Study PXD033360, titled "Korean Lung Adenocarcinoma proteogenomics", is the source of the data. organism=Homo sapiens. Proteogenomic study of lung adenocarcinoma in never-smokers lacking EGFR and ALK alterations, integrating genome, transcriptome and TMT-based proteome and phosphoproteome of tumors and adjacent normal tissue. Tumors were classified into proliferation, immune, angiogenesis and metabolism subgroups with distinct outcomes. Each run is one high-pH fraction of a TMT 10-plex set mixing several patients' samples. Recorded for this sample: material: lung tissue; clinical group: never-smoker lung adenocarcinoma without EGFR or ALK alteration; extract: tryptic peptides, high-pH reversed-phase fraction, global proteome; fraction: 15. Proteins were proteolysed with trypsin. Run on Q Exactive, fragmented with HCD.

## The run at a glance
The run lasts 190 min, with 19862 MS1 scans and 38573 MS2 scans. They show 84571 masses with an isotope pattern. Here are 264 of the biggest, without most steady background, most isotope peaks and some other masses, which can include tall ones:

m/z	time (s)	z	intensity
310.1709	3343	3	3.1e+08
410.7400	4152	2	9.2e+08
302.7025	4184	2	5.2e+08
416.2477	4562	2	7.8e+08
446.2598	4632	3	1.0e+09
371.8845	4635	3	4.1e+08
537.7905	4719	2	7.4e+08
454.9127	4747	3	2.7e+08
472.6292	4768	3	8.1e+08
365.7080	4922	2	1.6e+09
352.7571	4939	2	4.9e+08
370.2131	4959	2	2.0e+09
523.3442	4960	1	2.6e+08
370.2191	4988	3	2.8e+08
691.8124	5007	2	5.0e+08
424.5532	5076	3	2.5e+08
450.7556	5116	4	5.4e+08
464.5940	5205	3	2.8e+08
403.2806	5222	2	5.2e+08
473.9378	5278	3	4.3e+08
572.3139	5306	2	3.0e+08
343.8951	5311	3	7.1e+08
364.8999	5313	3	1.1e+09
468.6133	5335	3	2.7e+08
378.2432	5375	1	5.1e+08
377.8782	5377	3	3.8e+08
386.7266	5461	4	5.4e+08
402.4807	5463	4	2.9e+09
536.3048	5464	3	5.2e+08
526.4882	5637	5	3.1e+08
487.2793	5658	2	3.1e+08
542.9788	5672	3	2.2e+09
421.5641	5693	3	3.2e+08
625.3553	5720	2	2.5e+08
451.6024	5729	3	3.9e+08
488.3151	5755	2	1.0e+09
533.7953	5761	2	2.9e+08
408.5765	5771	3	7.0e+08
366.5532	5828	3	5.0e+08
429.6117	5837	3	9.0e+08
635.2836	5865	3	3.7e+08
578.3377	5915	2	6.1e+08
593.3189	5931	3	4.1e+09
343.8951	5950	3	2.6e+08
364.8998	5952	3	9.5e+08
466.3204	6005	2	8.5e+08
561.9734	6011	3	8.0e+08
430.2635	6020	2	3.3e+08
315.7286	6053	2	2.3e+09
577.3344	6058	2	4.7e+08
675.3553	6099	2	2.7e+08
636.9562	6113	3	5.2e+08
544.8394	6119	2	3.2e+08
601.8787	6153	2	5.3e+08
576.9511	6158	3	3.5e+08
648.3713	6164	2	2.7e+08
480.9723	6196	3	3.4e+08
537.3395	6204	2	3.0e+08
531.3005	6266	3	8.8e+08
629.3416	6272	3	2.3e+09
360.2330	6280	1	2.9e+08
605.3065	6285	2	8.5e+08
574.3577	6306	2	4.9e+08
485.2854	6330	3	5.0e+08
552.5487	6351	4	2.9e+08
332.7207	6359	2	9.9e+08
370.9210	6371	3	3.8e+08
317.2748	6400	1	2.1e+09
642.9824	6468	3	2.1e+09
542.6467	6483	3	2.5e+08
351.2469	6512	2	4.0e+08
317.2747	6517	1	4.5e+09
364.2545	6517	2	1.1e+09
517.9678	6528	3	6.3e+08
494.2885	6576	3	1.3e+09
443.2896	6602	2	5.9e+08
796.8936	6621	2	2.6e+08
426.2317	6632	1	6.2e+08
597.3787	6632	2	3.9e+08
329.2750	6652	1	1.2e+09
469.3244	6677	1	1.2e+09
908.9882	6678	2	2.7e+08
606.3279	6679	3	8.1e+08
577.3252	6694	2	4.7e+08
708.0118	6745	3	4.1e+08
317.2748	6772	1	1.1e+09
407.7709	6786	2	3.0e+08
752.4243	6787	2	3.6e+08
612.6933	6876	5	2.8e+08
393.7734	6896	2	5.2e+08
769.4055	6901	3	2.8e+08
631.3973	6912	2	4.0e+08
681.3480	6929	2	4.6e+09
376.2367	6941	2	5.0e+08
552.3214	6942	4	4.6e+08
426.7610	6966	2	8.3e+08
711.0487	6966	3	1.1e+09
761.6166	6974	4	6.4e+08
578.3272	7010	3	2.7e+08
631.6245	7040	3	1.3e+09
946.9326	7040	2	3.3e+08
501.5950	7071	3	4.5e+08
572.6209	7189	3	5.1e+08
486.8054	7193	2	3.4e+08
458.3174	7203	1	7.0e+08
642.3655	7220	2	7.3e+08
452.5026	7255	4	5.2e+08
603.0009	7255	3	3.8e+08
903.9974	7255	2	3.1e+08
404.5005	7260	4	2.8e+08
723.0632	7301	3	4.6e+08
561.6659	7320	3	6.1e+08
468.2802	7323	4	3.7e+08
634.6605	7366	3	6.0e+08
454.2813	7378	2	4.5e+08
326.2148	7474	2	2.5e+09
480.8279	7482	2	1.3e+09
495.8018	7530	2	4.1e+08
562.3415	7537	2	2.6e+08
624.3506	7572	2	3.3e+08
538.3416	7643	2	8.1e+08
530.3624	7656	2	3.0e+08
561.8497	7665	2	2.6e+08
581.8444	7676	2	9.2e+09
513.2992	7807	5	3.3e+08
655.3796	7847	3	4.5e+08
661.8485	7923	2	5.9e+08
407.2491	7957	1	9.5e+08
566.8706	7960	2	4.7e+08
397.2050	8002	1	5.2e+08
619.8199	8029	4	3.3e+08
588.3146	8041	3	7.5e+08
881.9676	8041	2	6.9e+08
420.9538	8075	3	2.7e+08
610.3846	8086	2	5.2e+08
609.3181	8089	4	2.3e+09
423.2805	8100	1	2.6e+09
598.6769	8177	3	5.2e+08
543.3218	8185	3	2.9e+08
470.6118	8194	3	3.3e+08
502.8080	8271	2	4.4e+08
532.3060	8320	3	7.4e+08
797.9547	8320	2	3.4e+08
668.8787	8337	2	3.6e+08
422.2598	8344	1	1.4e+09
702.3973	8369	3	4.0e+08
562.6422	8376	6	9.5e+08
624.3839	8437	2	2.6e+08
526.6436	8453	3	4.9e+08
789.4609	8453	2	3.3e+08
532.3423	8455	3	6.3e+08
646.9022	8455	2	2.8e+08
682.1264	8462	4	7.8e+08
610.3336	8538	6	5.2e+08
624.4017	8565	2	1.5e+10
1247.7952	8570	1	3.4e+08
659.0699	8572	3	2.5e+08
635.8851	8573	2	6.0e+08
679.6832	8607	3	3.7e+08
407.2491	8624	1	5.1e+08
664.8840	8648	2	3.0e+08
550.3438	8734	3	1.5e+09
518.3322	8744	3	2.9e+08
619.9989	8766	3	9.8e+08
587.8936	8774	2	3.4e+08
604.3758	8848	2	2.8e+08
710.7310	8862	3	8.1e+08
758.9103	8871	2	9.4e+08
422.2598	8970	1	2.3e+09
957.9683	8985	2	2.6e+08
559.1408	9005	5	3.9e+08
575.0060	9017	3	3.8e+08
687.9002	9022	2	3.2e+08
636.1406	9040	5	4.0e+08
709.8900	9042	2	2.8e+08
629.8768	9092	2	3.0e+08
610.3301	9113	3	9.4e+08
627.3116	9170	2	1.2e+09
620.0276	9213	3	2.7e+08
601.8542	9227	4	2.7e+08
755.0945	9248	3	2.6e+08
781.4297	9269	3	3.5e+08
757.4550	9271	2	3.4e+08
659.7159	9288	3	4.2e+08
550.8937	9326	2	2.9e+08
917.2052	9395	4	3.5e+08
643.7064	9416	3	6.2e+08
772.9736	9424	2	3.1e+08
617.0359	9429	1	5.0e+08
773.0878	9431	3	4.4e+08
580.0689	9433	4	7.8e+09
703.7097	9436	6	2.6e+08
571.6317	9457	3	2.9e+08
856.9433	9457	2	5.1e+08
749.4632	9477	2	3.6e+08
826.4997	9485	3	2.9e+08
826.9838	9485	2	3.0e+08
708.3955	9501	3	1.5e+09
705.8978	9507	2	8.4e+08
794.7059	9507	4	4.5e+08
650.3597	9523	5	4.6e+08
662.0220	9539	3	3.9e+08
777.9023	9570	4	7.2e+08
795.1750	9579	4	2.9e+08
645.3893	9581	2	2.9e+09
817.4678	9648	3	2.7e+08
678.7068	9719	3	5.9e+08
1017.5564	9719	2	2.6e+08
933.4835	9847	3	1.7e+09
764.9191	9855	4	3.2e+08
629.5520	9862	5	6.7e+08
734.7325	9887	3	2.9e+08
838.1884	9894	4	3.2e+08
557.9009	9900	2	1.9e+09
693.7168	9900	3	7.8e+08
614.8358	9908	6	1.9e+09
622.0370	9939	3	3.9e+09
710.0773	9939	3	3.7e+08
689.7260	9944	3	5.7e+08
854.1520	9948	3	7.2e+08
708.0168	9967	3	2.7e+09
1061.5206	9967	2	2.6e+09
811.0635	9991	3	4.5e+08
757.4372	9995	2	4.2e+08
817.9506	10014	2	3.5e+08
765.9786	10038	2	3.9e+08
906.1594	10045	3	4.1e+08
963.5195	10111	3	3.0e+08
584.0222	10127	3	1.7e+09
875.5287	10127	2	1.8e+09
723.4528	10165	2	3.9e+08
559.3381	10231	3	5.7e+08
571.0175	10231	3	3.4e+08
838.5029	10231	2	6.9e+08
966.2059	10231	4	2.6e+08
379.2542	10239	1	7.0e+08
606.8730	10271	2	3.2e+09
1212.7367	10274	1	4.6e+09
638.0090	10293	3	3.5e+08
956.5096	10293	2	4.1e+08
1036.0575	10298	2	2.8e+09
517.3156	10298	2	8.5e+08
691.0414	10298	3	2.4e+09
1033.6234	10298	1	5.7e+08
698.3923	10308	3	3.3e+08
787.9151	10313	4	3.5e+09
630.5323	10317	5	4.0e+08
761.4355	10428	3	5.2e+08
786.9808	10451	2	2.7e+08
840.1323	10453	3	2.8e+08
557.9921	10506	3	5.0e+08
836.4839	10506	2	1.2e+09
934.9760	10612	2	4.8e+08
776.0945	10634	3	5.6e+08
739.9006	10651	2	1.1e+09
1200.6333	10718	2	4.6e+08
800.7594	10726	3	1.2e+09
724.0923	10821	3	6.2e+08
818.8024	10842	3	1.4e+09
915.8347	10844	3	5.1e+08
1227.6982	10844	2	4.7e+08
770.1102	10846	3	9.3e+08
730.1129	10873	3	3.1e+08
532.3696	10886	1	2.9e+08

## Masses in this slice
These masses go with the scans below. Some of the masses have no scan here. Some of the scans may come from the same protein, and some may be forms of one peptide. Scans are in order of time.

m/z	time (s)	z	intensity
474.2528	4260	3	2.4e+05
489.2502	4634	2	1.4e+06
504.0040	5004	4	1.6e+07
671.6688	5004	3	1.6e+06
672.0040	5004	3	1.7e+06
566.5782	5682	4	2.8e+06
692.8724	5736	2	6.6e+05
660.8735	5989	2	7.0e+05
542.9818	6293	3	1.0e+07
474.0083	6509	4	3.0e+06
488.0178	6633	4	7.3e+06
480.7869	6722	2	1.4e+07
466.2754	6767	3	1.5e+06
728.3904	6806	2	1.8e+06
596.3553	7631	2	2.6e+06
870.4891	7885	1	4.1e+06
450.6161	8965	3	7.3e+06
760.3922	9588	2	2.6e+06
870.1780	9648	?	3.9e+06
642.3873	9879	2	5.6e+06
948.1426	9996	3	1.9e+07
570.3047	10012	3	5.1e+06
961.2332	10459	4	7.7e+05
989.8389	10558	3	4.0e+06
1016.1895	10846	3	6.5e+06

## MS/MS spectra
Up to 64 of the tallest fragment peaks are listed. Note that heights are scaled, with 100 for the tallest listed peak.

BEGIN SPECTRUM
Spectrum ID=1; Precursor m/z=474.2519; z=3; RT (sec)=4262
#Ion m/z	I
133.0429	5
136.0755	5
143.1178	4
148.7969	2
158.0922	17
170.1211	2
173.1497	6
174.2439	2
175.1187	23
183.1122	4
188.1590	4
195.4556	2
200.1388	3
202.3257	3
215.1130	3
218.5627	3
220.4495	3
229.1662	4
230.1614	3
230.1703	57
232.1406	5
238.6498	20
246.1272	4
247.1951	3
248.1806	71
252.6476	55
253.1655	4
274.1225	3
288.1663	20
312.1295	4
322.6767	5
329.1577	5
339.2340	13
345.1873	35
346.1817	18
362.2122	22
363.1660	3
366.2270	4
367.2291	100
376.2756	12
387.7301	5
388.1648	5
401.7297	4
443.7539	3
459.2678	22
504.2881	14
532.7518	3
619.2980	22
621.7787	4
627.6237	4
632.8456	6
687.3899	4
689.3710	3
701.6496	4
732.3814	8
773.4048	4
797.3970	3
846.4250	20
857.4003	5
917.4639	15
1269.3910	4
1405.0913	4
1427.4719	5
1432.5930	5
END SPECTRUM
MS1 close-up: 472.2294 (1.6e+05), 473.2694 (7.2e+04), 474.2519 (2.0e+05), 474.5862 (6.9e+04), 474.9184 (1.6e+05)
ID: (+229.16)-HHANLC(+57.02)LNGR, 0.99
Source protein: Fibrillin-2 (FBN2, P35556)
Fragment ions: 133.0429 is imm(C(cam)), 158.0922 is y1-NH3, 175.1187 is y1, 215.1130 is y2-NH3, 230.1703 is cleaved tag, 232.1406 is y2, 246.1272 is int LC(+57.02)-CO, 252.6476 is b2 2+, 274.1225 is int LC(+57.02), 288.1663 is b3 2+, 329.1577 is y3-NH3, 339.2340 is a1, 345.1873 is b4 2+, 346.1817 is y3, 367.2291 is b1, 388.1648 is int NLC(+57.02), 401.7297 is b5 2+, 459.2678 is y4, 504.2881 is b2, 619.2980 is y5, 689.3710 is b4, 732.3814 is y6, 846.4250 is y7, 917.4639 is y8

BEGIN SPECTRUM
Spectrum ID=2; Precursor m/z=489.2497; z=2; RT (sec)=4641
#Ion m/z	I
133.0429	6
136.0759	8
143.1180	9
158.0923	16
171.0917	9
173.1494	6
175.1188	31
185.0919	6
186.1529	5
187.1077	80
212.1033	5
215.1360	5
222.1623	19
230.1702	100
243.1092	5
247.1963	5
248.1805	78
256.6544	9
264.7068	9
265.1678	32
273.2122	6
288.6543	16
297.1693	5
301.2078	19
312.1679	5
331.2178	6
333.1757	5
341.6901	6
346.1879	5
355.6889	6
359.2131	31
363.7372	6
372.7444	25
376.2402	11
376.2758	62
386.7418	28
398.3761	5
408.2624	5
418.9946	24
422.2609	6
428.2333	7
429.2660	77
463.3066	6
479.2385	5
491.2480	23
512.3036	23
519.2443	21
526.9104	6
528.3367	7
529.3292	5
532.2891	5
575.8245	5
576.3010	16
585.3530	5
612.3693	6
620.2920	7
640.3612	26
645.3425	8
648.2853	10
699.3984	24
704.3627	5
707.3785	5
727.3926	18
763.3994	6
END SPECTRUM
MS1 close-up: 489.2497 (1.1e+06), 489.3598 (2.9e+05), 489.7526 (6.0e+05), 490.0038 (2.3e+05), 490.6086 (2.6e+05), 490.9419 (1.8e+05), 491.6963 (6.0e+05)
ID: (+229.16)-AQM(+15.99)QSPA, 0.95
Source protein: Plasma kallikrein (KLKB1, P03952)
Fragment ions: 187.1077 is y2, 230.1702 is cleaved tag, 273.2122 is a1, 301.2078 is b1, 429.2660 is b2, 512.3036 is b3-CH4SO, 576.3010 is b3, 640.3612 is b4-CH4SO, 704.3627 is b4, 727.3926 is b5-CH4SO

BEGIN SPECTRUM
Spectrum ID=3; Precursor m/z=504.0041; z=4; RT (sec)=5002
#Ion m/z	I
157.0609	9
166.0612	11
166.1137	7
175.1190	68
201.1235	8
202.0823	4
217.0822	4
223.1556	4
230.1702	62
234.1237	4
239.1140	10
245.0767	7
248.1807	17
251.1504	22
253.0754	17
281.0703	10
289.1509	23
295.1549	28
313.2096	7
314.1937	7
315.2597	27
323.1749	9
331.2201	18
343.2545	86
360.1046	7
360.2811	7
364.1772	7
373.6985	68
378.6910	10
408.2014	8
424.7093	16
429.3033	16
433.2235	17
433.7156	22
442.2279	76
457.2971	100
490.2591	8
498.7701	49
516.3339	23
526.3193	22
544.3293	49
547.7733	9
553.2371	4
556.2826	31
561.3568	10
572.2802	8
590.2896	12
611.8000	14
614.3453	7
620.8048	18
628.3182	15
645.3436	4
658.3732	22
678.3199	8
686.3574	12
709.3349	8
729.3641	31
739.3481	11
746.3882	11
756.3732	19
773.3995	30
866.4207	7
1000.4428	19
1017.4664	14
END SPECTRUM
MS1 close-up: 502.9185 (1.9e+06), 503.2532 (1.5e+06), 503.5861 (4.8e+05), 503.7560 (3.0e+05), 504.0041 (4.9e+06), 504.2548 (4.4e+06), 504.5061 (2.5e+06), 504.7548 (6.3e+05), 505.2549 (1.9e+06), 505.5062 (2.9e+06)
ID: (+229.16)-LNSNDEDIHTANERR, 0.99
Source protein: Argininosuccinate lyase (ASL, P04424)
Fragment ions: 166.1137 is y2 2+, 175.1190 is y1, 202.0823 is int NS, 217.0822 is int DE-CO, 223.1556 is int IH-CO, 230.1702 is cleaved tag, 239.1140 is int HT, 245.0767 is int DE, 251.1504 is int IH, 295.1549 is y7 3+, 313.2096 is y2-H2O, 314.1937 is y2-NH3, 315.2597 is a1, 323.1749 is y5 2+, 331.2201 is y2, 343.2545 is b1, 360.1046 is int DED, 373.6985 is y6 2+, 429.3033 is a2, 433.2235 is y7-H2O 2+, 433.7156 is y7-NH3 2+, 442.2279 is y7 2+, 457.2971 is b2, 490.2591 is y8-NH3 2+, 498.7701 is y8 2+, 516.3339 is a3, 526.3193 is b3-H2O, 544.3293 is b3, 547.7733 is y9-NH3 2+, 556.2826 is y9 2+, 611.8000 is y10-H2O 2+, 620.8048 is y10 2+, 628.3182 is y5-NH3, 645.3436 is y5, 658.3732 is b4, 678.3199 is y11 2+, 729.3641 is y6-NH3, 746.3882 is y6, 756.3732 is b5-NH3, 773.3995 is b5, 866.4207 is y7-NH3, 1000.4428 is b7-NH3, 1017.4664 is b7

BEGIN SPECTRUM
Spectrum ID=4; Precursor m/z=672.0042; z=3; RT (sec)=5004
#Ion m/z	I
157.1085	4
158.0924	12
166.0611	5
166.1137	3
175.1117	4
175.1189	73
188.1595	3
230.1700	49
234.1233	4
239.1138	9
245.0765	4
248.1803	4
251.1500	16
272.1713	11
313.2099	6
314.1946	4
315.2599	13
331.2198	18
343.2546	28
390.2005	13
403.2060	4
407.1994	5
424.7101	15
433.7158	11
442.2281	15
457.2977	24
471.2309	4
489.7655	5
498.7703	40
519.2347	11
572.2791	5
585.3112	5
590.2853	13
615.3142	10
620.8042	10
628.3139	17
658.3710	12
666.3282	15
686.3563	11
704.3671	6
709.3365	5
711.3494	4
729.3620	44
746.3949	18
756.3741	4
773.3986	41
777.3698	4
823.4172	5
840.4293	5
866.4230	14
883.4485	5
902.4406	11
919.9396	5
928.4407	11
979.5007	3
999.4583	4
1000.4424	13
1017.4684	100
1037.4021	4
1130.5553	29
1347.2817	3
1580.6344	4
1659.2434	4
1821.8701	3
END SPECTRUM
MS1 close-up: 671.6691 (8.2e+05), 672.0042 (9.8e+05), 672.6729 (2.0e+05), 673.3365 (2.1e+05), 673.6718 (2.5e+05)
ID: (+229.16)-LNSNDEDIHTANERR with an M+1 precursor, 0.99
Source protein: Argininosuccinate lyase (ASL, P04424)
Fragment ions: 157.1085 is y1-H2O, 158.0924 is y1-NH3, 166.1137 is y2 2+, 175.1189 is y1, 230.1700 is cleaved tag, 239.1138 is int HT, 245.0765 is int DE, 251.1500 is int IH, 313.2099 is y2-H2O, 314.1946 is y2-NH3, 315.2599 is a1, 331.2198 is y2, 343.2546 is b1, 433.7158 is y7-NH3 2+, 442.2281 is y7 2+, 457.2977 is b2, 471.2309 is int ANER, 489.7655 is y8-H2O 2+, 498.7703 is y8 2+, 620.8042 is y10 2+, 628.3139 is y5-NH3, 658.3710 is b4, 711.3494 is b11-H2O 2+, 729.3620 is y6-NH3, 746.3949 is y6, 756.3741 is b5-NH3, 773.3986 is b5, 777.3698 is b12 2+, 866.4230 is y7-NH3, 883.4485 is y7, 902.4406 is b6, 919.9396 is b14 2+, 979.5007 is y8-NH3, 999.4583 is b7-H2O, 1000.4424 is b7-NH3, 1017.4684 is b7, 1130.5553 is b8, 1821.8701 is b14-NH3

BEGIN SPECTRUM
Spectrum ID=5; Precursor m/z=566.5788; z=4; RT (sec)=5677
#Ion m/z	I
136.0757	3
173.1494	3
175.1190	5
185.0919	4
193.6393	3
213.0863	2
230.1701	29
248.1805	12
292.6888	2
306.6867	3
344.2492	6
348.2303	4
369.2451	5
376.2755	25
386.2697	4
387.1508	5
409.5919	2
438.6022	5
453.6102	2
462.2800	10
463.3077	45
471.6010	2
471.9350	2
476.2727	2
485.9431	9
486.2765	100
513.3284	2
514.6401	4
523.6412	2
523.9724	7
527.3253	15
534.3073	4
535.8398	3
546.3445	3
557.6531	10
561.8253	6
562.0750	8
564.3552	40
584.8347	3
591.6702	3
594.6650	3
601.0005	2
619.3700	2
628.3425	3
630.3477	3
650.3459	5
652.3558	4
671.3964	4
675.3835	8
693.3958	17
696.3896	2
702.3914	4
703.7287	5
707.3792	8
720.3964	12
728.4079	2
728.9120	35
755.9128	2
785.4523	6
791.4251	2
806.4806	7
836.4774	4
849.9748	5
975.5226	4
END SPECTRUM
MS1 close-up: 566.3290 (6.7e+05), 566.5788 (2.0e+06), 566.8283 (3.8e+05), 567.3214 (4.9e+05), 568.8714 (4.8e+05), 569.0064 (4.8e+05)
ID: (+229.16)-RPETK(+229.16)PSSDLETSK(+229.16) with an M+1 precursor, 0.99
Source protein: Protein FAM114A2 (FAM114A2, Q9NRY5)
Fragment ions: 185.0919 is int PS, 193.6393 is b1 2+, 230.1701 is cleaved tag, 306.6867 is b3 2+, 376.2755 is y1, 386.2697 is b1, 387.1508 is int PSSD, 463.3077 is y2, 486.2765 is b9 3+, 523.9724 is b10 3+, 527.3253 is b5-NH3 2+, 535.8398 is b5 2+, 546.3445 is y3-H2O, 561.8253 is parent-H2O 4+, 562.0750 is parent-NH3 4+, 564.3552 is y3, 619.3700 is b7-NH3 2+, 671.3964 is b8 2+, 675.3835 is y4-H2O, 693.3958 is y4, 696.3896 is b4-NH3, 720.3964 is b9-NH3 2+, 728.9120 is b9 2+, 785.4523 is b10 2+, 806.4806 is y5, 849.9748 is b11 2+

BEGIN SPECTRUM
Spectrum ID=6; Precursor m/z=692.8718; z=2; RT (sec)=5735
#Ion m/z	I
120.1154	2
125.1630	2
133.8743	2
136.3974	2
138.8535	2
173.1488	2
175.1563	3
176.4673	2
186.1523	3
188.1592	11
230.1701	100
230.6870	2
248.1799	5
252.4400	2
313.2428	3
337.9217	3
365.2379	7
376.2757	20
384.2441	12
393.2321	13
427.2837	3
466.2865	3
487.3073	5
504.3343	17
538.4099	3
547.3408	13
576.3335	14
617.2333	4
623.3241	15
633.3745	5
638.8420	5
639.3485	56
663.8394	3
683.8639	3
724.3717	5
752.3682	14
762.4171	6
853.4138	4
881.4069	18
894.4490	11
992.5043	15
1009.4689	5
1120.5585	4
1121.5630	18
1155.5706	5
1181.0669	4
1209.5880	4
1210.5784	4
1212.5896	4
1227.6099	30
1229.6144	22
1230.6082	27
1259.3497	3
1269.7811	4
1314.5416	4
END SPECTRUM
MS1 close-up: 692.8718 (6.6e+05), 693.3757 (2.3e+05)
ID: (+229.16)-YTEEEQK(+229.16), 0.98
Source protein: GTPase IMAP family member 7 (GIMAP7, Q8NHV1)
Fragment ions: 230.1701 is cleaved tag, 365.2379 is a1, 376.2757 is y1, 393.2321 is b1, 466.2865 is a2, 487.3073 is y2-NH3, 504.3343 is y2, 623.3241 is b3, 633.3745 is y3, 683.8639 is parent-H2O 2+, 724.3717 is a4, 752.3682 is b4, 762.4171 is y4, 853.4138 is a5, 881.4069 is b5, 992.5043 is y6, 1009.4689 is b6

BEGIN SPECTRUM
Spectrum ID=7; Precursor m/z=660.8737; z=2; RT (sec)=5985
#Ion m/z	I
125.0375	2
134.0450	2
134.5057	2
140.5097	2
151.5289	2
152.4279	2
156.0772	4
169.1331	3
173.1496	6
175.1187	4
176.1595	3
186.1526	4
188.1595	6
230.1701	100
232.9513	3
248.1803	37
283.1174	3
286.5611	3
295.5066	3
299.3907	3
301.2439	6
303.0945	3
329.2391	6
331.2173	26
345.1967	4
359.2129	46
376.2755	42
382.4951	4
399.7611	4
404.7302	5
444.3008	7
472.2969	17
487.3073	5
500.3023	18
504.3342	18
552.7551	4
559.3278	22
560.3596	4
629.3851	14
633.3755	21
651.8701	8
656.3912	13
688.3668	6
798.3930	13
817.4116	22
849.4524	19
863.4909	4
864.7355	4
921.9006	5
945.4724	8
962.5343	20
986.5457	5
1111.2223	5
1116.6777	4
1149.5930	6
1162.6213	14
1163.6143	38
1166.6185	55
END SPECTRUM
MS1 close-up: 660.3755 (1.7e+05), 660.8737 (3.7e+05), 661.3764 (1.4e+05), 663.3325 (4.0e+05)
ID: (+229.16)-ELSEEQK(+229.16), 0.99
Source protein: SH2 domain-containing protein 4A (SH2D4A, Q9H788) (or a close relative)
Fragment ions: 230.1701 is cleaved tag, 331.2173 is a1, 359.2129 is b1, 376.2755 is y1, 444.3008 is a2, 472.2969 is b2, 487.3073 is y2-NH3, 504.3342 is y2, 559.3278 is b3, 633.3755 is y3, 651.8701 is parent-H2O 2+, 688.3668 is b4, 817.4116 is b5, 849.4524 is y5, 945.4724 is b6, 962.5343 is y6

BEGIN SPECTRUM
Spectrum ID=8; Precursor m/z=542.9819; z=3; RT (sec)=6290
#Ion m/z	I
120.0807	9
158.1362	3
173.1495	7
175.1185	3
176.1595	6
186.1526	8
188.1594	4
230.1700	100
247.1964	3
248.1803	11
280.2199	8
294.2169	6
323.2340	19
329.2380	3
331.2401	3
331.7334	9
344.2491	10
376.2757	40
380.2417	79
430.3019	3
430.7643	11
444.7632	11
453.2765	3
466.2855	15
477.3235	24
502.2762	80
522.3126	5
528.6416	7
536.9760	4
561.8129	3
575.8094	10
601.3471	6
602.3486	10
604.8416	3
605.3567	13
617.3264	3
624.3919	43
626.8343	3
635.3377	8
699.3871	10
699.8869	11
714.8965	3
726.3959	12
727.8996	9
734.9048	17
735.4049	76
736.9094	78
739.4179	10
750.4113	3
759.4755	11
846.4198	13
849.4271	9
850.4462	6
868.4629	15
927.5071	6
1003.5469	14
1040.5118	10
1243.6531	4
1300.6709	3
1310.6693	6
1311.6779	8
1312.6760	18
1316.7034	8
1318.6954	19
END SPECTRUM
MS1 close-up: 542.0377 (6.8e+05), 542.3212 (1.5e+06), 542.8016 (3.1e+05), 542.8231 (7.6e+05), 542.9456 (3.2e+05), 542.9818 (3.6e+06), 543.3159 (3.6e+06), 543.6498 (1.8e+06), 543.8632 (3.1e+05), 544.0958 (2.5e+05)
ID: (+229.16)-K(+229.16)GDEDFTK(+229.16), 0.99
Source protein: Protein FAM114A2 (FAM114A2, Q9NRY5)
Fragment ions: 120.0807 is imm(F), 230.1700 is cleaved tag, 294.2169 is b1 2+, 376.2757 is y1, 380.2417 is b3 2+, 444.7632 is b4 2+, 477.3235 is y2, 502.2762 is b5 2+, 536.9760 is parent-H2O 3+, 575.8094 is b6 2+, 617.3264 is b7-H2O 2+, 624.3919 is y3, 739.4179 is y4, 759.4755 is b3, 850.4462 is y5-H2O, 868.4629 is y5, 1003.5469 is b5, 1040.5118 is y7

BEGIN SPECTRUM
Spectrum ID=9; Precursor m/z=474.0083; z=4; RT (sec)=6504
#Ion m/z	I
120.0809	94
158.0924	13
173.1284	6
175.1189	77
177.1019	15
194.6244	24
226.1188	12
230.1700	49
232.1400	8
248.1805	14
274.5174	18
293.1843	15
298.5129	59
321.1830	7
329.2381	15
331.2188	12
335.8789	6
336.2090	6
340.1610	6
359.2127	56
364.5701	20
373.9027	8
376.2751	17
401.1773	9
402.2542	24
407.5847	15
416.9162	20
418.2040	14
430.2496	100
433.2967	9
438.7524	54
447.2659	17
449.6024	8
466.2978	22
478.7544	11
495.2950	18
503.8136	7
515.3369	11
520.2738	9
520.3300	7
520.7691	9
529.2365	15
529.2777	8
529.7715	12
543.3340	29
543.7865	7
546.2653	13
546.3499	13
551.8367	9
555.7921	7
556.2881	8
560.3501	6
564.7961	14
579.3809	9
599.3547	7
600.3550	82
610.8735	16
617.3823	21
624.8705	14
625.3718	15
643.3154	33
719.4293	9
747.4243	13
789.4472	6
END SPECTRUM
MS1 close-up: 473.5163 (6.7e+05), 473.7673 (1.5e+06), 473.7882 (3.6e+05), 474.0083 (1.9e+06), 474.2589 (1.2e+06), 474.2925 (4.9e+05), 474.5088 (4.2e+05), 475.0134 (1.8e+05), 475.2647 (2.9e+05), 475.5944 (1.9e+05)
ID: (+229.16)-EAIGFATTVDRDGRR, 0.99
Source protein: E3 ubiquitin-protein ligase UBR2 (UBR2, Q8IWV8)
Fragment ions: 120.0809 is imm(F), 158.0924 is y1-NH3, 175.1189 is y1, 194.6244 is y3 2+, 230.1700 is cleaved tag, 321.1830 is y5-H2O 2+, 331.2188 is y2, 359.2127 is b1, 402.2542 is a2, 430.2496 is b2, 478.7544 is y8-H2O 2+, 515.3369 is a3, 529.2777 is y9-H2O 2+, 529.7715 is y9-NH3 2+, 543.3340 is b3, 564.7961 is y10-H2O 2+, 600.3550 is b4, 719.4293 is a5, 747.4243 is b5

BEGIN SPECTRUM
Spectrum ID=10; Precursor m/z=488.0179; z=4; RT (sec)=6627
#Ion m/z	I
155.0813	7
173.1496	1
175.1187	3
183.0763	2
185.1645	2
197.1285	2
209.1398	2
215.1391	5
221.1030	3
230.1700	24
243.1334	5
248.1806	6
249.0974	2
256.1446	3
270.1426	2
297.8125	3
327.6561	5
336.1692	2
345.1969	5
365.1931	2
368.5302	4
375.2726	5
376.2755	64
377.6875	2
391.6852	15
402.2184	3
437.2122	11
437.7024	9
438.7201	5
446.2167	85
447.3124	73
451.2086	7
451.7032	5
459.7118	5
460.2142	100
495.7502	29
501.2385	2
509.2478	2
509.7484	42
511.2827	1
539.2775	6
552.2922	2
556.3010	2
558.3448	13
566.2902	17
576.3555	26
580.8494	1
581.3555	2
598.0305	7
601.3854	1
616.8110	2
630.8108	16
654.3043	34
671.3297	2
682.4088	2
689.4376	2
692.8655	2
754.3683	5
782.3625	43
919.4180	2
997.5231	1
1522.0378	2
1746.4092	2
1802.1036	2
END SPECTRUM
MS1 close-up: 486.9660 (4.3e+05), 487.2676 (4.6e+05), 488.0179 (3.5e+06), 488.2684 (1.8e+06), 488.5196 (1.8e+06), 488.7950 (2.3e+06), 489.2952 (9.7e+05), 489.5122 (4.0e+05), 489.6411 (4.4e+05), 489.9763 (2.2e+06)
ID: (+229.16)-DGHDQHVLELEAK(+229.16), 0.99
Source protein: CAP-Gly domain-containing linker protein 1 (CLIP1, P30622)
Fragment ions: 215.1391 is int LE-CO, 230.1700 is cleaved tag, 243.1334 is int LE, 270.1426 is b3 2+, 327.6561 is b4 2+, 345.1969 is b1, 365.1931 is int QHV, 376.2755 is y1, 391.6852 is b5 2+, 402.2184 is b2, 447.3124 is y2, 451.2086 is b6-H2O 2+, 451.7032 is b6-NH3 2+, 460.2142 is b6 2+, 501.2385 is b7-NH3 2+, 509.7484 is b7 2+, 511.2827 is a3, 539.2775 is b3, 558.3448 is y3-H2O, 566.2902 is b8 2+, 576.3555 is y3, 630.8108 is b9 2+, 654.3043 is b4, 689.4376 is y4, 754.3683 is a5, 782.3625 is b5, 919.4180 is b6

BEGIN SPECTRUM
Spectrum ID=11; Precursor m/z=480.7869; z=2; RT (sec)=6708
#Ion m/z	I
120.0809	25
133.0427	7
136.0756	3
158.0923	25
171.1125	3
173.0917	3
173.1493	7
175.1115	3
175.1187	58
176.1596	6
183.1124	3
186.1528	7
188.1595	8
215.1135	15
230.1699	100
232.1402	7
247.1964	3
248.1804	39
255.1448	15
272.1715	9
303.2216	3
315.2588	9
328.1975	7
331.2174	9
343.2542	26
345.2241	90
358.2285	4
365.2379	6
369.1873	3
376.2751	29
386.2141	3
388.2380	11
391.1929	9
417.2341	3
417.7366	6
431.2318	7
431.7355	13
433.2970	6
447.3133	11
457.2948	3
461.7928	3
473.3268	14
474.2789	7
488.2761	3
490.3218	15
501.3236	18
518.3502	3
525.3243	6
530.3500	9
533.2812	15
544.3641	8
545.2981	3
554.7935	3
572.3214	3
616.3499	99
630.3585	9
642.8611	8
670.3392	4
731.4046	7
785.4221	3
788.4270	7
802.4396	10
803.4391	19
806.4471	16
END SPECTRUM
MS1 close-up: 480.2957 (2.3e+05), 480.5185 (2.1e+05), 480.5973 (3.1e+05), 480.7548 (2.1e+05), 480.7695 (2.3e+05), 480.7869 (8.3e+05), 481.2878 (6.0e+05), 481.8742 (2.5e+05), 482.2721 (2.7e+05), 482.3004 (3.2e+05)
ID: (+229.16)-TGLDIGR, 0.95
Source protein: Mitochondrial transcription rescue factor 1 (MTRES1, Q9P0P8)
Fragment ions: 158.0923 is y1-NH3, 171.1125 is int GL, 175.1187 is y1, 215.1135 is y2-NH3, 230.1699 is cleaved tag, 232.1402 is y2, 303.2216 is a1, 328.1975 is y3-NH3, 331.2174 is b1, 345.2241 is y3, 388.2380 is b2, 473.3268 is a3, 501.3236 is b3, 616.3499 is b4, 630.3585 is y6

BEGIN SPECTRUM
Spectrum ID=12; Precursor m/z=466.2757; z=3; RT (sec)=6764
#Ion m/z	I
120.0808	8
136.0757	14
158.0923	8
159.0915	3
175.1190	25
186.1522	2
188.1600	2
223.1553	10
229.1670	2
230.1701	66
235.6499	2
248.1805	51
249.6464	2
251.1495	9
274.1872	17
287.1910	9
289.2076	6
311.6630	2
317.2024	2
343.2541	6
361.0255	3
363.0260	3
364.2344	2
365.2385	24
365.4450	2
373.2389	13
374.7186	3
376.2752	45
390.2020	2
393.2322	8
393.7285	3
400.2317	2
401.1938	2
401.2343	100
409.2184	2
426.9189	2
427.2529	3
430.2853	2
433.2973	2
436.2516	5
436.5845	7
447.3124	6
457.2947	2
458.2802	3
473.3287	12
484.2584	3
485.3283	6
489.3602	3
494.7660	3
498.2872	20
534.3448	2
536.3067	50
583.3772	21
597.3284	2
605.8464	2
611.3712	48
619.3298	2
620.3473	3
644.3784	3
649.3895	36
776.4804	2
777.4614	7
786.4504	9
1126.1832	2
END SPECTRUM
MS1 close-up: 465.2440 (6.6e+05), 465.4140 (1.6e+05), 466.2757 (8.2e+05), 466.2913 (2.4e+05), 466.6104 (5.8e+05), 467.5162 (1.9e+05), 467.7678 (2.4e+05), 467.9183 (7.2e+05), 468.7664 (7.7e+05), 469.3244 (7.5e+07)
ID: (+229.16)-GNPLHLC(+57.02)K(+229.16), 0.99
Source protein: E3 ubiquitin-protein ligase UBR2 (UBR2, Q8IWV8)
Fragment ions: 223.1553 is int LH-CO, 230.1701 is cleaved tag, 251.1495 is int LH, 287.1910 is b1, 364.2344 is int LHL, 373.2389 is a2, 374.7186 is b5 2+, 376.2752 is y1, 393.7285 is y4 2+, 401.2343 is b2, 498.2872 is b3, 536.3067 is y2, 583.3772 is a4, 611.3712 is b4, 649.3895 is y3, 786.4504 is y4

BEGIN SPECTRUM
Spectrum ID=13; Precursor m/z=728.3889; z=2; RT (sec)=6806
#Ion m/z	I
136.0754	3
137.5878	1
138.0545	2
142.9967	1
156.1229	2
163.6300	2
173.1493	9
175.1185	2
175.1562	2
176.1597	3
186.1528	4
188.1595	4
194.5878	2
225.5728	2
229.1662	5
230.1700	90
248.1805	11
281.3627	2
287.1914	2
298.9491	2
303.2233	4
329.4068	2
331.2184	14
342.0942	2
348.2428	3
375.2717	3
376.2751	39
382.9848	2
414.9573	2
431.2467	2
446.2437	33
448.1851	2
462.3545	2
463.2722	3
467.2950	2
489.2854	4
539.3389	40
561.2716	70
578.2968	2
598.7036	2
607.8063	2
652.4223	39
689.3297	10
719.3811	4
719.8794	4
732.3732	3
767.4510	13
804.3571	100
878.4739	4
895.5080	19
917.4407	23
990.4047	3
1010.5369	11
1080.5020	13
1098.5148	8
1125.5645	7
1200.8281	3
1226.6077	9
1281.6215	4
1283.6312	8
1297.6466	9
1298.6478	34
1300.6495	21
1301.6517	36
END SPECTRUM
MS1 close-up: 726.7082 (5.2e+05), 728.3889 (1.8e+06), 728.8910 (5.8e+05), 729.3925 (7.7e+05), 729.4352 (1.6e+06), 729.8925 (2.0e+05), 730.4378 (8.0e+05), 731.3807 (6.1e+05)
ID: (+229.16)-TDDQDIYK(+229.16), 0.99
Source protein: T-cell surface antigen CD2 (CD2, P06729)
Fragment ions: 136.0754 is imm(Y), 230.1700 is cleaved tag, 303.2233 is a1, 331.2184 is b1, 376.2751 is y1, 446.2437 is b2, 539.3389 is y2, 561.2716 is b3, 652.4223 is y3, 689.3297 is b4, 719.3811 is parent-H2O 2+, 719.8794 is parent-NH3 2+, 767.4510 is y4, 804.3571 is b5, 878.4739 is y5-NH3, 895.5080 is y5, 917.4407 is b6, 1010.5369 is y6, 1080.5020 is b7, 1125.5645 is y7

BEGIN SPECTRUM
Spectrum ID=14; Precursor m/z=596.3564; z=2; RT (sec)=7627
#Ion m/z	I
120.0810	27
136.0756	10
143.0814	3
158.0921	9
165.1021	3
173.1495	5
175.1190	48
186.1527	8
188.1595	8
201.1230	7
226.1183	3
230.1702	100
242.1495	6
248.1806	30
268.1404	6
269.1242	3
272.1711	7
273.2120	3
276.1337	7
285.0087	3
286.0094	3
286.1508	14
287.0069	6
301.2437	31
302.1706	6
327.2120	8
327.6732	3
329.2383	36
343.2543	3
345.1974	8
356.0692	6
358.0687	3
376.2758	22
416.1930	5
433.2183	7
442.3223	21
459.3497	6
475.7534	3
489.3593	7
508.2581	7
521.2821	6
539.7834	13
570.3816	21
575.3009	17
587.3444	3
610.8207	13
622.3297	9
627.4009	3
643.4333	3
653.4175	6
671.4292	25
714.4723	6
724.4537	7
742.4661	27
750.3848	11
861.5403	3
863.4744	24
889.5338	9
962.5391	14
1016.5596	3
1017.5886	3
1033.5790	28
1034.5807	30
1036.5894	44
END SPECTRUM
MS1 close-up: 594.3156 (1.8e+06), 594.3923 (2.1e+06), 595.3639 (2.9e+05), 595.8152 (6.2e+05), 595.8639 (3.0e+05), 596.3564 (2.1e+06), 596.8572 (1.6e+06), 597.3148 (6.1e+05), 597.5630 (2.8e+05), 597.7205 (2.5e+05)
ID: (+229.16)-VIQTAFQR, 0.99
Source protein: Cholesteryl ester transfer protein (CETP, P11597)
Fragment ions: 120.0810 is imm(F), 158.0921 is y1-NH3, 175.1190 is y1, 230.1702 is cleaved tag, 242.1495 is int IQ, 276.1337 is int FQ, 286.1508 is y2-NH3, 301.2437 is a1, 329.2383 is b1, 433.2183 is y3-NH3, 442.3223 is b2, 521.2821 is y4, 570.3816 is b3, 587.3444 is parent-H2O 2+, 622.3297 is y5, 643.4333 is a4, 653.4175 is b4-H2O, 671.4292 is b4, 714.4723 is a5, 724.4537 is b5-H2O, 742.4661 is b5, 750.3848 is y6, 861.5403 is a6, 863.4744 is y7, 889.5338 is b6, 1017.5886 is b7

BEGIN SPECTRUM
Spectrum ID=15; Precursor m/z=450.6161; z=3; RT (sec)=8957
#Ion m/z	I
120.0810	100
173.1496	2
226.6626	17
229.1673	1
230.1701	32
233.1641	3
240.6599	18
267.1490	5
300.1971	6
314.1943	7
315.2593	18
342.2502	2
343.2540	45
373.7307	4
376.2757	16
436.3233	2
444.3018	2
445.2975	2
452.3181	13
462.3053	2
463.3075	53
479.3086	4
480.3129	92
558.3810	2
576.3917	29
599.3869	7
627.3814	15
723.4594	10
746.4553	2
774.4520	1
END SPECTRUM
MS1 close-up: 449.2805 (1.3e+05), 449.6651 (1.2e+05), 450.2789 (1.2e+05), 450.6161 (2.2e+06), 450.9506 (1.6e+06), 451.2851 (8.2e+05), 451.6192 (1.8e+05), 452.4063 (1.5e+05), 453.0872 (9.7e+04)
ID: (+229.16)-IHFFLSK(+229.16), 0.99
Source protein: Protein DEK (DEK, P35659)
Fragment ions: 120.0810 is imm(F), 230.1701 is cleaved tag, 240.6599 is b2 2+, 314.1943 is b3 2+, 315.2593 is a1, 343.2540 is b1, 376.2757 is y1, 445.2975 is y2-H2O, 452.3181 is a2, 462.3053 is b2-H2O, 463.3075 is y2, 480.3129 is b2, 558.3810 is y3-H2O, 576.3917 is y3, 599.3869 is a3, 627.3814 is b3, 723.4594 is y4, 746.4553 is a4, 774.4520 is b4

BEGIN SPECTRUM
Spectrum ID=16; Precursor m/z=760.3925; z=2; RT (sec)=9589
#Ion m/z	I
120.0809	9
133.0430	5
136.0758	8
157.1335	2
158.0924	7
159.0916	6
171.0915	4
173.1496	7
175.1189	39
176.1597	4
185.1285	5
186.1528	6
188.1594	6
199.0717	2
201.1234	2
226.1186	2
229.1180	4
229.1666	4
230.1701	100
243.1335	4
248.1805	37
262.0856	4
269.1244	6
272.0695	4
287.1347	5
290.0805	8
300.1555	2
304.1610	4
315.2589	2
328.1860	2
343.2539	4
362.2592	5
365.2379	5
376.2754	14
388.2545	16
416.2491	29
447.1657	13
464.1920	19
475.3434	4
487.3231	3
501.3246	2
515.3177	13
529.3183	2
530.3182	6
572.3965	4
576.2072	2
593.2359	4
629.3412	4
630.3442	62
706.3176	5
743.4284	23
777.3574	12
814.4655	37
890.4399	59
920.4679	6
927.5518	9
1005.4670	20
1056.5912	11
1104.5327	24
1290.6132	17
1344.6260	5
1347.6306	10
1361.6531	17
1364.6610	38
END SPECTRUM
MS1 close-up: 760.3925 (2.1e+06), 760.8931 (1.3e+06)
ID: (+229.16)-WVDIALEC(+57.02)ER, 0.99
Source protein: Pancreatic alpha-amylase (AMY2A, P04746) (or a close relative)
Fragment ions: 133.0430 is imm(C(cam)), 157.1335 is int IA-CO, 158.0924 is y1-NH3, 159.0916 is imm(W), 175.1189 is y1, 185.1285 is int IA, 201.1234 is int DI-CO, 229.1180 is int DI, 230.1701 is cleaved tag, 243.1335 is int LE, 262.0856 is int EC(+57.02)-CO, 272.0695 is int EC(+57.02)-H2O, 287.1347 is y2-NH3, 290.0805 is int EC(+57.02), 300.1555 is int DIA, 304.1610 is y2, 328.1860 is int VDI, 388.2545 is a1, 416.2491 is b1, 447.1657 is y3-NH3, 464.1920 is y3, 487.3231 is a2, 515.3177 is b2, 576.2072 is y4-NH3, 593.2359 is y4, 630.3442 is b3, 706.3176 is y5, 743.4284 is b4, 777.3574 is y6, 814.4655 is b5, 890.4399 is y7, 927.5518 is b6, 1005.4670 is y8, 1056.5912 is b7, 1104.5327 is y9

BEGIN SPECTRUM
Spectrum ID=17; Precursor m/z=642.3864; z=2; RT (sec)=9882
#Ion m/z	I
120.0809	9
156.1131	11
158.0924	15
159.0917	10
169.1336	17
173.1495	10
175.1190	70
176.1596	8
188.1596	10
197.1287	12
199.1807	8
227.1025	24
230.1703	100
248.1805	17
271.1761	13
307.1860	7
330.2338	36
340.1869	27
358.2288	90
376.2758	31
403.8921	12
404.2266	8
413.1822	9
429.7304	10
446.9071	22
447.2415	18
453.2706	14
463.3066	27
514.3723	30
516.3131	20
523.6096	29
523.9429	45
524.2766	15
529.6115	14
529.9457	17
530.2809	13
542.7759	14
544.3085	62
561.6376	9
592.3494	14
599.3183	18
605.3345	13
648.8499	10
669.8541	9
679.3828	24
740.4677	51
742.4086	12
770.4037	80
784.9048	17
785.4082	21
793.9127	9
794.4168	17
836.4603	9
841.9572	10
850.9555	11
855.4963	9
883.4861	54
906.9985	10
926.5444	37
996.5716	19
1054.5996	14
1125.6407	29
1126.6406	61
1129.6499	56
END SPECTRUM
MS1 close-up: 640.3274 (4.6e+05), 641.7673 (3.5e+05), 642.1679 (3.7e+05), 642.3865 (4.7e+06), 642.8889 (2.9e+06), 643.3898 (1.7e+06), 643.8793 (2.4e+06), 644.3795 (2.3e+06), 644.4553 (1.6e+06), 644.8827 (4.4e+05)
ID: (+229.16)-QWPELLLR, 0.99
Source protein: Putative FERM domain-containing protein FRMD8P1 (FRMD8P1, Q9BZ68) (or a close relative)
Fragment ions: 158.0924 is y1-NH3, 159.0917 is imm(W), 175.1190 is y1, 230.1703 is cleaved tag, 271.1761 is y2-NH3, 330.2338 is a1, 340.1869 is int PEL, 358.2288 is b1, 413.1822 is int WPE, 453.2706 is int PELL, 514.3723 is y4, 516.3131 is a2, 544.3085 is b2, 740.4677 is y6, 742.4086 is a4, 770.4037 is b4, 855.4963 is a5, 883.4861 is b5, 926.5444 is y7, 996.5716 is b6

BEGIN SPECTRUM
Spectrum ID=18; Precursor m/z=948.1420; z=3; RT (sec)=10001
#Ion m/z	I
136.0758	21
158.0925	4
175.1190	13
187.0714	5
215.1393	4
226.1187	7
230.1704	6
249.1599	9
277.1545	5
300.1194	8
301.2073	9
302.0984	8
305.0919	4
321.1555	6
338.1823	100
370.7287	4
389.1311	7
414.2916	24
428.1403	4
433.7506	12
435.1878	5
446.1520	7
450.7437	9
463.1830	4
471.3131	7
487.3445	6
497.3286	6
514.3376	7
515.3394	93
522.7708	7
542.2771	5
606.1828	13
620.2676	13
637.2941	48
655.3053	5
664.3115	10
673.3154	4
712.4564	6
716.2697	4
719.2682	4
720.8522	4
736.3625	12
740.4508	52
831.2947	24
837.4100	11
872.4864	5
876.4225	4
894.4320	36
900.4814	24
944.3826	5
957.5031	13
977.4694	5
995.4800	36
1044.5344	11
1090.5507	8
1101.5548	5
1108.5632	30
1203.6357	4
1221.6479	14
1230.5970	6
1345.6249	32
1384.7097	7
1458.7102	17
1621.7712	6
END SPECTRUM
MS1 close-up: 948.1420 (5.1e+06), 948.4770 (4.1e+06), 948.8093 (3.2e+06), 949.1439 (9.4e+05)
ID: (+229.16)-ALTPQC(+57.02)GSGEDLYILTGTVPSDYR, 0.99
Source protein: Endonuclease domain-containing 1 protein (ENDOD1, O94919)
Fragment ions: 136.0758 is imm(Y), 158.0925 is y1-NH3, 175.1190 is y1, 187.0714 is int GE, 215.1393 is int LT, 226.1187 is int PQ, 230.1704 is cleaved tag, 249.1599 is int LY-CO, 277.1545 is int LY, 300.1194 is int PSD, 301.2073 is b1, 302.0984 is int GED, 305.0919 is int C(+57.02)GS, 321.1555 is y2-NH3, 338.1823 is y2, 389.1311 is int SGED, 414.2916 is b2, 463.1830 is int PSDY, 487.3445 is a3, 497.3286 is b3-H2O, 515.3394 is b3, 620.2676 is y5-NH3, 637.2941 is y5, 712.4564 is a5, 736.3625 is y6, 740.4508 is b5, 837.4100 is y7, 872.4864 is a6, 876.4225 is y8-H2O, 894.4320 is y8, 900.4814 is b6, 957.5031 is b7, 977.4694 is y9-H2O, 995.4800 is y9, 1044.5344 is b8, 1090.5507 is y10-H2O, 1101.5548 is b9, 1108.5632 is y10, 1203.6357 is y11-H2O, 1221.6479 is y11, 1230.5970 is b10, 1345.6249 is b11, 1384.7097 is y12, 1458.7102 is b12, 1621.7712 is b13

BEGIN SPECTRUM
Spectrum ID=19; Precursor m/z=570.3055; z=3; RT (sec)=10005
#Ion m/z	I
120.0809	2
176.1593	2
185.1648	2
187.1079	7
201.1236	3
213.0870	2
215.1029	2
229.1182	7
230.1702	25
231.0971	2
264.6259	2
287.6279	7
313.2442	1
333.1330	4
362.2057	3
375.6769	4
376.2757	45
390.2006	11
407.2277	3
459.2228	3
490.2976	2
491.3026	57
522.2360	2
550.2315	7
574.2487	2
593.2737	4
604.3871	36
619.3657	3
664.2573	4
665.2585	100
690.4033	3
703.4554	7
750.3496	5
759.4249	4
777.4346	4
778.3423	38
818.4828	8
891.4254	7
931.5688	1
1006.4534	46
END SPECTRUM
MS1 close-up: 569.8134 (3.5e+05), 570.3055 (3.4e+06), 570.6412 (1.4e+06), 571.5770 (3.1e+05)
ID: (+229.16)-C(+57.02)C(+57.02)DILDVLDK(+229.16), 0.99
Source protein: 14-3-3 protein epsilon (YWHAE, P62258)
Fragment ions: 187.1079 is int DV-CO, 201.1236 is int DI-CO, 215.1029 is int DV, 229.1182 is int DI, 230.1702 is cleaved tag, 362.2057 is a1, 376.2757 is y1, 390.2006 is b1, 491.3026 is y2, 522.2360 is a2, 550.2315 is b2, 604.3871 is y3, 665.2585 is b3, 703.4554 is y4, 750.3496 is a4, 778.3423 is b4, 818.4828 is y5, 891.4254 is b5, 931.5688 is y6, 1006.4534 is b6

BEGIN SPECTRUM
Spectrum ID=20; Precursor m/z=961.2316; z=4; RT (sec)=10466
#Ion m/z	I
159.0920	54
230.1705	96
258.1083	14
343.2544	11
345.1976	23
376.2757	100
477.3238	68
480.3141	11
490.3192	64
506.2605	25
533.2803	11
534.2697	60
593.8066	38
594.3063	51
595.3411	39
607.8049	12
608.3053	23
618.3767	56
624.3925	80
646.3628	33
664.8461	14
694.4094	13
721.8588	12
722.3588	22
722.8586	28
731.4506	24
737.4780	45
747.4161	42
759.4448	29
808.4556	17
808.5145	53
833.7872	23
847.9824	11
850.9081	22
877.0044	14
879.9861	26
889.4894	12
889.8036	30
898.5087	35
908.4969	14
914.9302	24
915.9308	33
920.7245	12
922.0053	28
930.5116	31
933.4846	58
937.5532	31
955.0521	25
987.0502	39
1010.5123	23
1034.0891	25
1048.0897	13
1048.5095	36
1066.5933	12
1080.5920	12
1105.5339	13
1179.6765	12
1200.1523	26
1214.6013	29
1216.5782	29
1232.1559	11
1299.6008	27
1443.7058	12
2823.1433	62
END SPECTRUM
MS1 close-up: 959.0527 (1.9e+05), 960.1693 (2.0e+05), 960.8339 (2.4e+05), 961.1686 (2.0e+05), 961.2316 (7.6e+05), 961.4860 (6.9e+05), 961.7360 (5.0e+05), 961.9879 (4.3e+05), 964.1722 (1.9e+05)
ID: (+229.16)-DSTLIM(+15.99)QLLRDNLTLWTSDM(+15.99)QGDGEEQNK(+229.16), 0.98
Source protein: 14-3-3 protein epsilon (YWHAE, P62258)
Fragment ions: 159.0920 is imm(W), 230.1705 is cleaved tag, 345.1976 is b1, 376.2757 is y1, 490.3192 is y2, 533.2803 is b3, 618.3767 is y3, 646.3628 is b4, 731.4506 is a5, 747.4161 is y4, 759.4448 is b5, 879.9861 is b13 2+, 930.5116 is b14 2+, 933.4846 is y6, 987.0502 is b15 2+, 1048.5095 is y7, 1105.5339 is y8
Probably mixed in: (+229.16)-LHDVNSDGFLDEQELEALFTK(+229.16) (3+), giving 477.3238 is y2, 480.3141 is b2, 595.3411 is b3, 624.3925 is y3, 694.4094 is b4, 737.4780 is y4, 808.4556 is b5, 808.5145 is y5, 937.5532 is y6, 1010.5123 is b7, 1179.6765 is y8, 1214.6013 is b9

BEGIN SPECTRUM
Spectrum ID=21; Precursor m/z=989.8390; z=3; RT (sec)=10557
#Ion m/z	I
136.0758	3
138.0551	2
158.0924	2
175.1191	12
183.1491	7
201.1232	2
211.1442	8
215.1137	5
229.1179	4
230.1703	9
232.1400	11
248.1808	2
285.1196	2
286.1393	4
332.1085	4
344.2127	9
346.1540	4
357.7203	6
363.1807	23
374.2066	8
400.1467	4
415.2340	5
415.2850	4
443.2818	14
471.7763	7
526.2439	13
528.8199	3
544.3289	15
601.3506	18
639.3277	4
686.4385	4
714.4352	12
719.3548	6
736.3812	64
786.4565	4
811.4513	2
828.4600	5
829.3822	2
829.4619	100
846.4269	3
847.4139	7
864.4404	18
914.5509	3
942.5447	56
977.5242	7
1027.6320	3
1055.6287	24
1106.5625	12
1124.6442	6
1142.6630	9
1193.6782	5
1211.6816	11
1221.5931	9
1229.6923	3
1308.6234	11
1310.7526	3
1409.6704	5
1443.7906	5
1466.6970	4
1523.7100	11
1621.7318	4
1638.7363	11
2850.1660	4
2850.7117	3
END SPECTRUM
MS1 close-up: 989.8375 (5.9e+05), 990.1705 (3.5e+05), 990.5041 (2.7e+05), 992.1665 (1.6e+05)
ID: (+229.16)-NVTGLDLLSSVDGGTSDEIQPLYMGR with an M+1 precursor, 0.99
Source protein: Zinc finger FYVE domain-containing protein 16 (ZFYVE16, Q7Z3T8)
Fragment ions: 136.0758 is imm(Y), 158.0924 is y1-NH3, 175.1191 is y1, 183.1491 is int PL-CO, 201.1232 is int VT, 211.1442 is int PL, 215.1137 is y2-NH3, 229.1179 is int LD, 230.1703 is cleaved tag, 232.1400 is y2, 286.1393 is int GLD, 332.1085 is int SDE, 344.2127 is b1, 346.1540 is y3-NH3, 363.1807 is y3, 374.2066 is int PLY, 415.2850 is a2, 443.2818 is b2, 526.2439 is y4, 544.3289 is b3, 601.3506 is b4, 639.3277 is y5, 686.4385 is a5, 714.4352 is b5, 719.3548 is y6-NH3, 736.3812 is y6, 811.4513 is b6-H2O, 829.4619 is b6, 847.4139 is y7-NH3, 864.4404 is y7, 914.5509 is a7, 942.5447 is b7, 977.5242 is y8, 1027.6320 is a8, 1055.6287 is b8, 1106.5625 is y9, 1124.6442 is b9-H2O, 1142.6630 is b9, 1211.6816 is b10-H2O, 1221.5931 is y10, 1229.6923 is b10, 1308.6234 is y11, 1310.7526 is b11-H2O, 1409.6704 is y12, 1443.7906 is b12, 1466.6970 is y13, 1523.7100 is y14, 1638.7363 is y15

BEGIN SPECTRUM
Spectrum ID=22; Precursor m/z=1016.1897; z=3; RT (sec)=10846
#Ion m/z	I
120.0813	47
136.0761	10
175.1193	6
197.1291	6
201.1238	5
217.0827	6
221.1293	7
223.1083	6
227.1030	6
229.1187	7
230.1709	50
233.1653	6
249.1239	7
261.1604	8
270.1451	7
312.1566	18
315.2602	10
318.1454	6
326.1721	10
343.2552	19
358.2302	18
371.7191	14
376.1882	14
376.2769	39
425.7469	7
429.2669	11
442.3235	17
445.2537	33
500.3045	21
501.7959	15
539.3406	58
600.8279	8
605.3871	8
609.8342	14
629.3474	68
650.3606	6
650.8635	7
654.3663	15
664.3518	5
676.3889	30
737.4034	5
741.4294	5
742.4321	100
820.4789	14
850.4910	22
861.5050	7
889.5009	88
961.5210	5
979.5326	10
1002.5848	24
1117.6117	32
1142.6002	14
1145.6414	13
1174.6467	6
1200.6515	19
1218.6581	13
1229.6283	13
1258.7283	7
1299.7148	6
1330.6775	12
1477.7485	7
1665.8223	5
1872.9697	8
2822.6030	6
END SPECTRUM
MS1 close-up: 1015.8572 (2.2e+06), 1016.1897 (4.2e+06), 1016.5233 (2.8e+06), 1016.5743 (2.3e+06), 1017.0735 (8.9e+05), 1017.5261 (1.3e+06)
ID: (+229.16)-QAAELFLDTVSTFTSYELM(+15.99)DYK(+229.16), 0.90
Source protein: 26S proteasome non-ATPase regulatory subunit 6 (PSMD6, Q15008)
Fragment ions: 120.0813 is imm(F), 136.0761 is imm(Y), 201.1238 is int TV, 217.0827 is int DT, 221.1293 is int TF-CO, 229.1187 is int LD, 230.1709 is cleaved tag, 233.1653 is int LF-CO, 249.1239 is int TF, 261.1604 is int LF, 358.2302 is b1, 376.1882 is int FLD, 376.2769 is y1, 429.2669 is b2, 500.3045 is b3, 539.3406 is y2, 629.3474 is b4, 654.3663 is y3, 737.4034 is y4-CH4SO, 742.4321 is b5, 850.4910 is y5-CH4SO, 861.5050 is a6, 889.5009 is b6, 979.5326 is y6-CH4SO, 1002.5848 is b7, 1117.6117 is b8, 1142.6002 is y7-CH4SO, 1200.6515 is b9-H2O, 1218.6581 is b9, 1229.6283 is y8-CH4SO, 1299.7148 is b10-H2O, 1330.6775 is y9-CH4SO, 1477.7485 is y10-CH4SO, 1665.8223 is y12-CH4SO

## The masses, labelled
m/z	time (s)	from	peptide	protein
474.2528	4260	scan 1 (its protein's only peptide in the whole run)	(+229.16)-HHANLC(+57.02)LNGR	FBN2 (rests on one peptide)
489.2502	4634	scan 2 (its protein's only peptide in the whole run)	(+229.16)-AQM(+15.99)QSPA	KLKB1 (rests on one peptide)
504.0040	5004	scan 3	(+229.16)-LNSNDEDIHTANERR	ASL
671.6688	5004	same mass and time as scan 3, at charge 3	(+229.16)-LNSNDEDIHTANERR	ASL
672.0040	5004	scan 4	(+229.16)-LNSNDEDIHTANERR with an M+1 precursor	ASL
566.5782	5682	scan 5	(+229.16)-RPETK(+229.16)PSSDLETSK(+229.16) with an M+1 precursor	FAM114A2
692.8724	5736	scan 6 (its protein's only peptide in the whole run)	(+229.16)-YTEEEQK(+229.16)	GIMAP7 (rests on one peptide)
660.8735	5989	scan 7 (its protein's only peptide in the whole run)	(+229.16)-ELSEEQK(+229.16)	SH2D4A (or a close relative) (rests on one peptide)
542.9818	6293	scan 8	(+229.16)-K(+229.16)GDEDFTK(+229.16)	FAM114A2
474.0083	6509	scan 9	(+229.16)-EAIGFATTVDRDGRR	UBR2
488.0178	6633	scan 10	(+229.16)-DGHDQHVLELEAK(+229.16)	CLIP1
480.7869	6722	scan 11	(+229.16)-TGLDIGR	MTRES1
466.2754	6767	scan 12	(+229.16)-GNPLHLC(+57.02)K(+229.16)	UBR2
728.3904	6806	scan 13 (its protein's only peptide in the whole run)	(+229.16)-TDDQDIYK(+229.16)	CD2 (rests on one peptide)
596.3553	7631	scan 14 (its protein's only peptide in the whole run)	(+229.16)-VIQTAFQR	CETP (rests on one peptide)
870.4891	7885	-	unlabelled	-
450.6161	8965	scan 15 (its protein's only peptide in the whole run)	(+229.16)-IHFFLSK(+229.16)	DEK (rests on one peptide)
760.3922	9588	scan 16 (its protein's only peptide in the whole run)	(+229.16)-WVDIALEC(+57.02)ER	AMY2A (or a close relative) (rests on one peptide)
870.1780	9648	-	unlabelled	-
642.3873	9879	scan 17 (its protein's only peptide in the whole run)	(+229.16)-QWPELLLR	FRMD8P1 (or a close relative) (rests on one peptide)
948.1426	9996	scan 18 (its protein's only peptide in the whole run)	(+229.16)-ALTPQC(+57.02)GSGEDLYILTGTVPSDYR	ENDOD1 (rests on one peptide)
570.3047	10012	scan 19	(+229.16)-C(+57.02)C(+57.02)DILDVLDK(+229.16)	YWHAE
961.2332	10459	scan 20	(+229.16)-DSTLIM(+15.99)QLLRDNLTLWTSDM(+15.99)QGDGEEQNK(+229.16)	YWHAE
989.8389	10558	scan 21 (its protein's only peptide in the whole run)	(+229.16)-NVTGLDLLSSVDGGTSDEIQPLYMGR with an M+1 precursor	ZFYVE16 (rests on one peptide)
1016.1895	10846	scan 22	(+229.16)-QAAELFLDTVSTFTSYELM(+15.99)DYK(+229.16)	PSMD6

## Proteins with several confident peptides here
- Scans 5 and 8: 2 peptides of Protein FAM114A2 (FAM114A2, Q9NRY5). These scans cover residues 52-65 and 304-311 of its 505 residues.
- Scans 9 and 12: 2 peptides of E3 ubiquitin-protein ligase UBR2 (UBR2, Q8IWV8). These scans cover residues 256-270 and 1711-1718 of its 1755 residues.
- Scans 19 and 20: 2 peptides of 14-3-3 protein epsilon (YWHAE, P62258). These scans cover residues 97-106 and 216-244 of its 255 residues.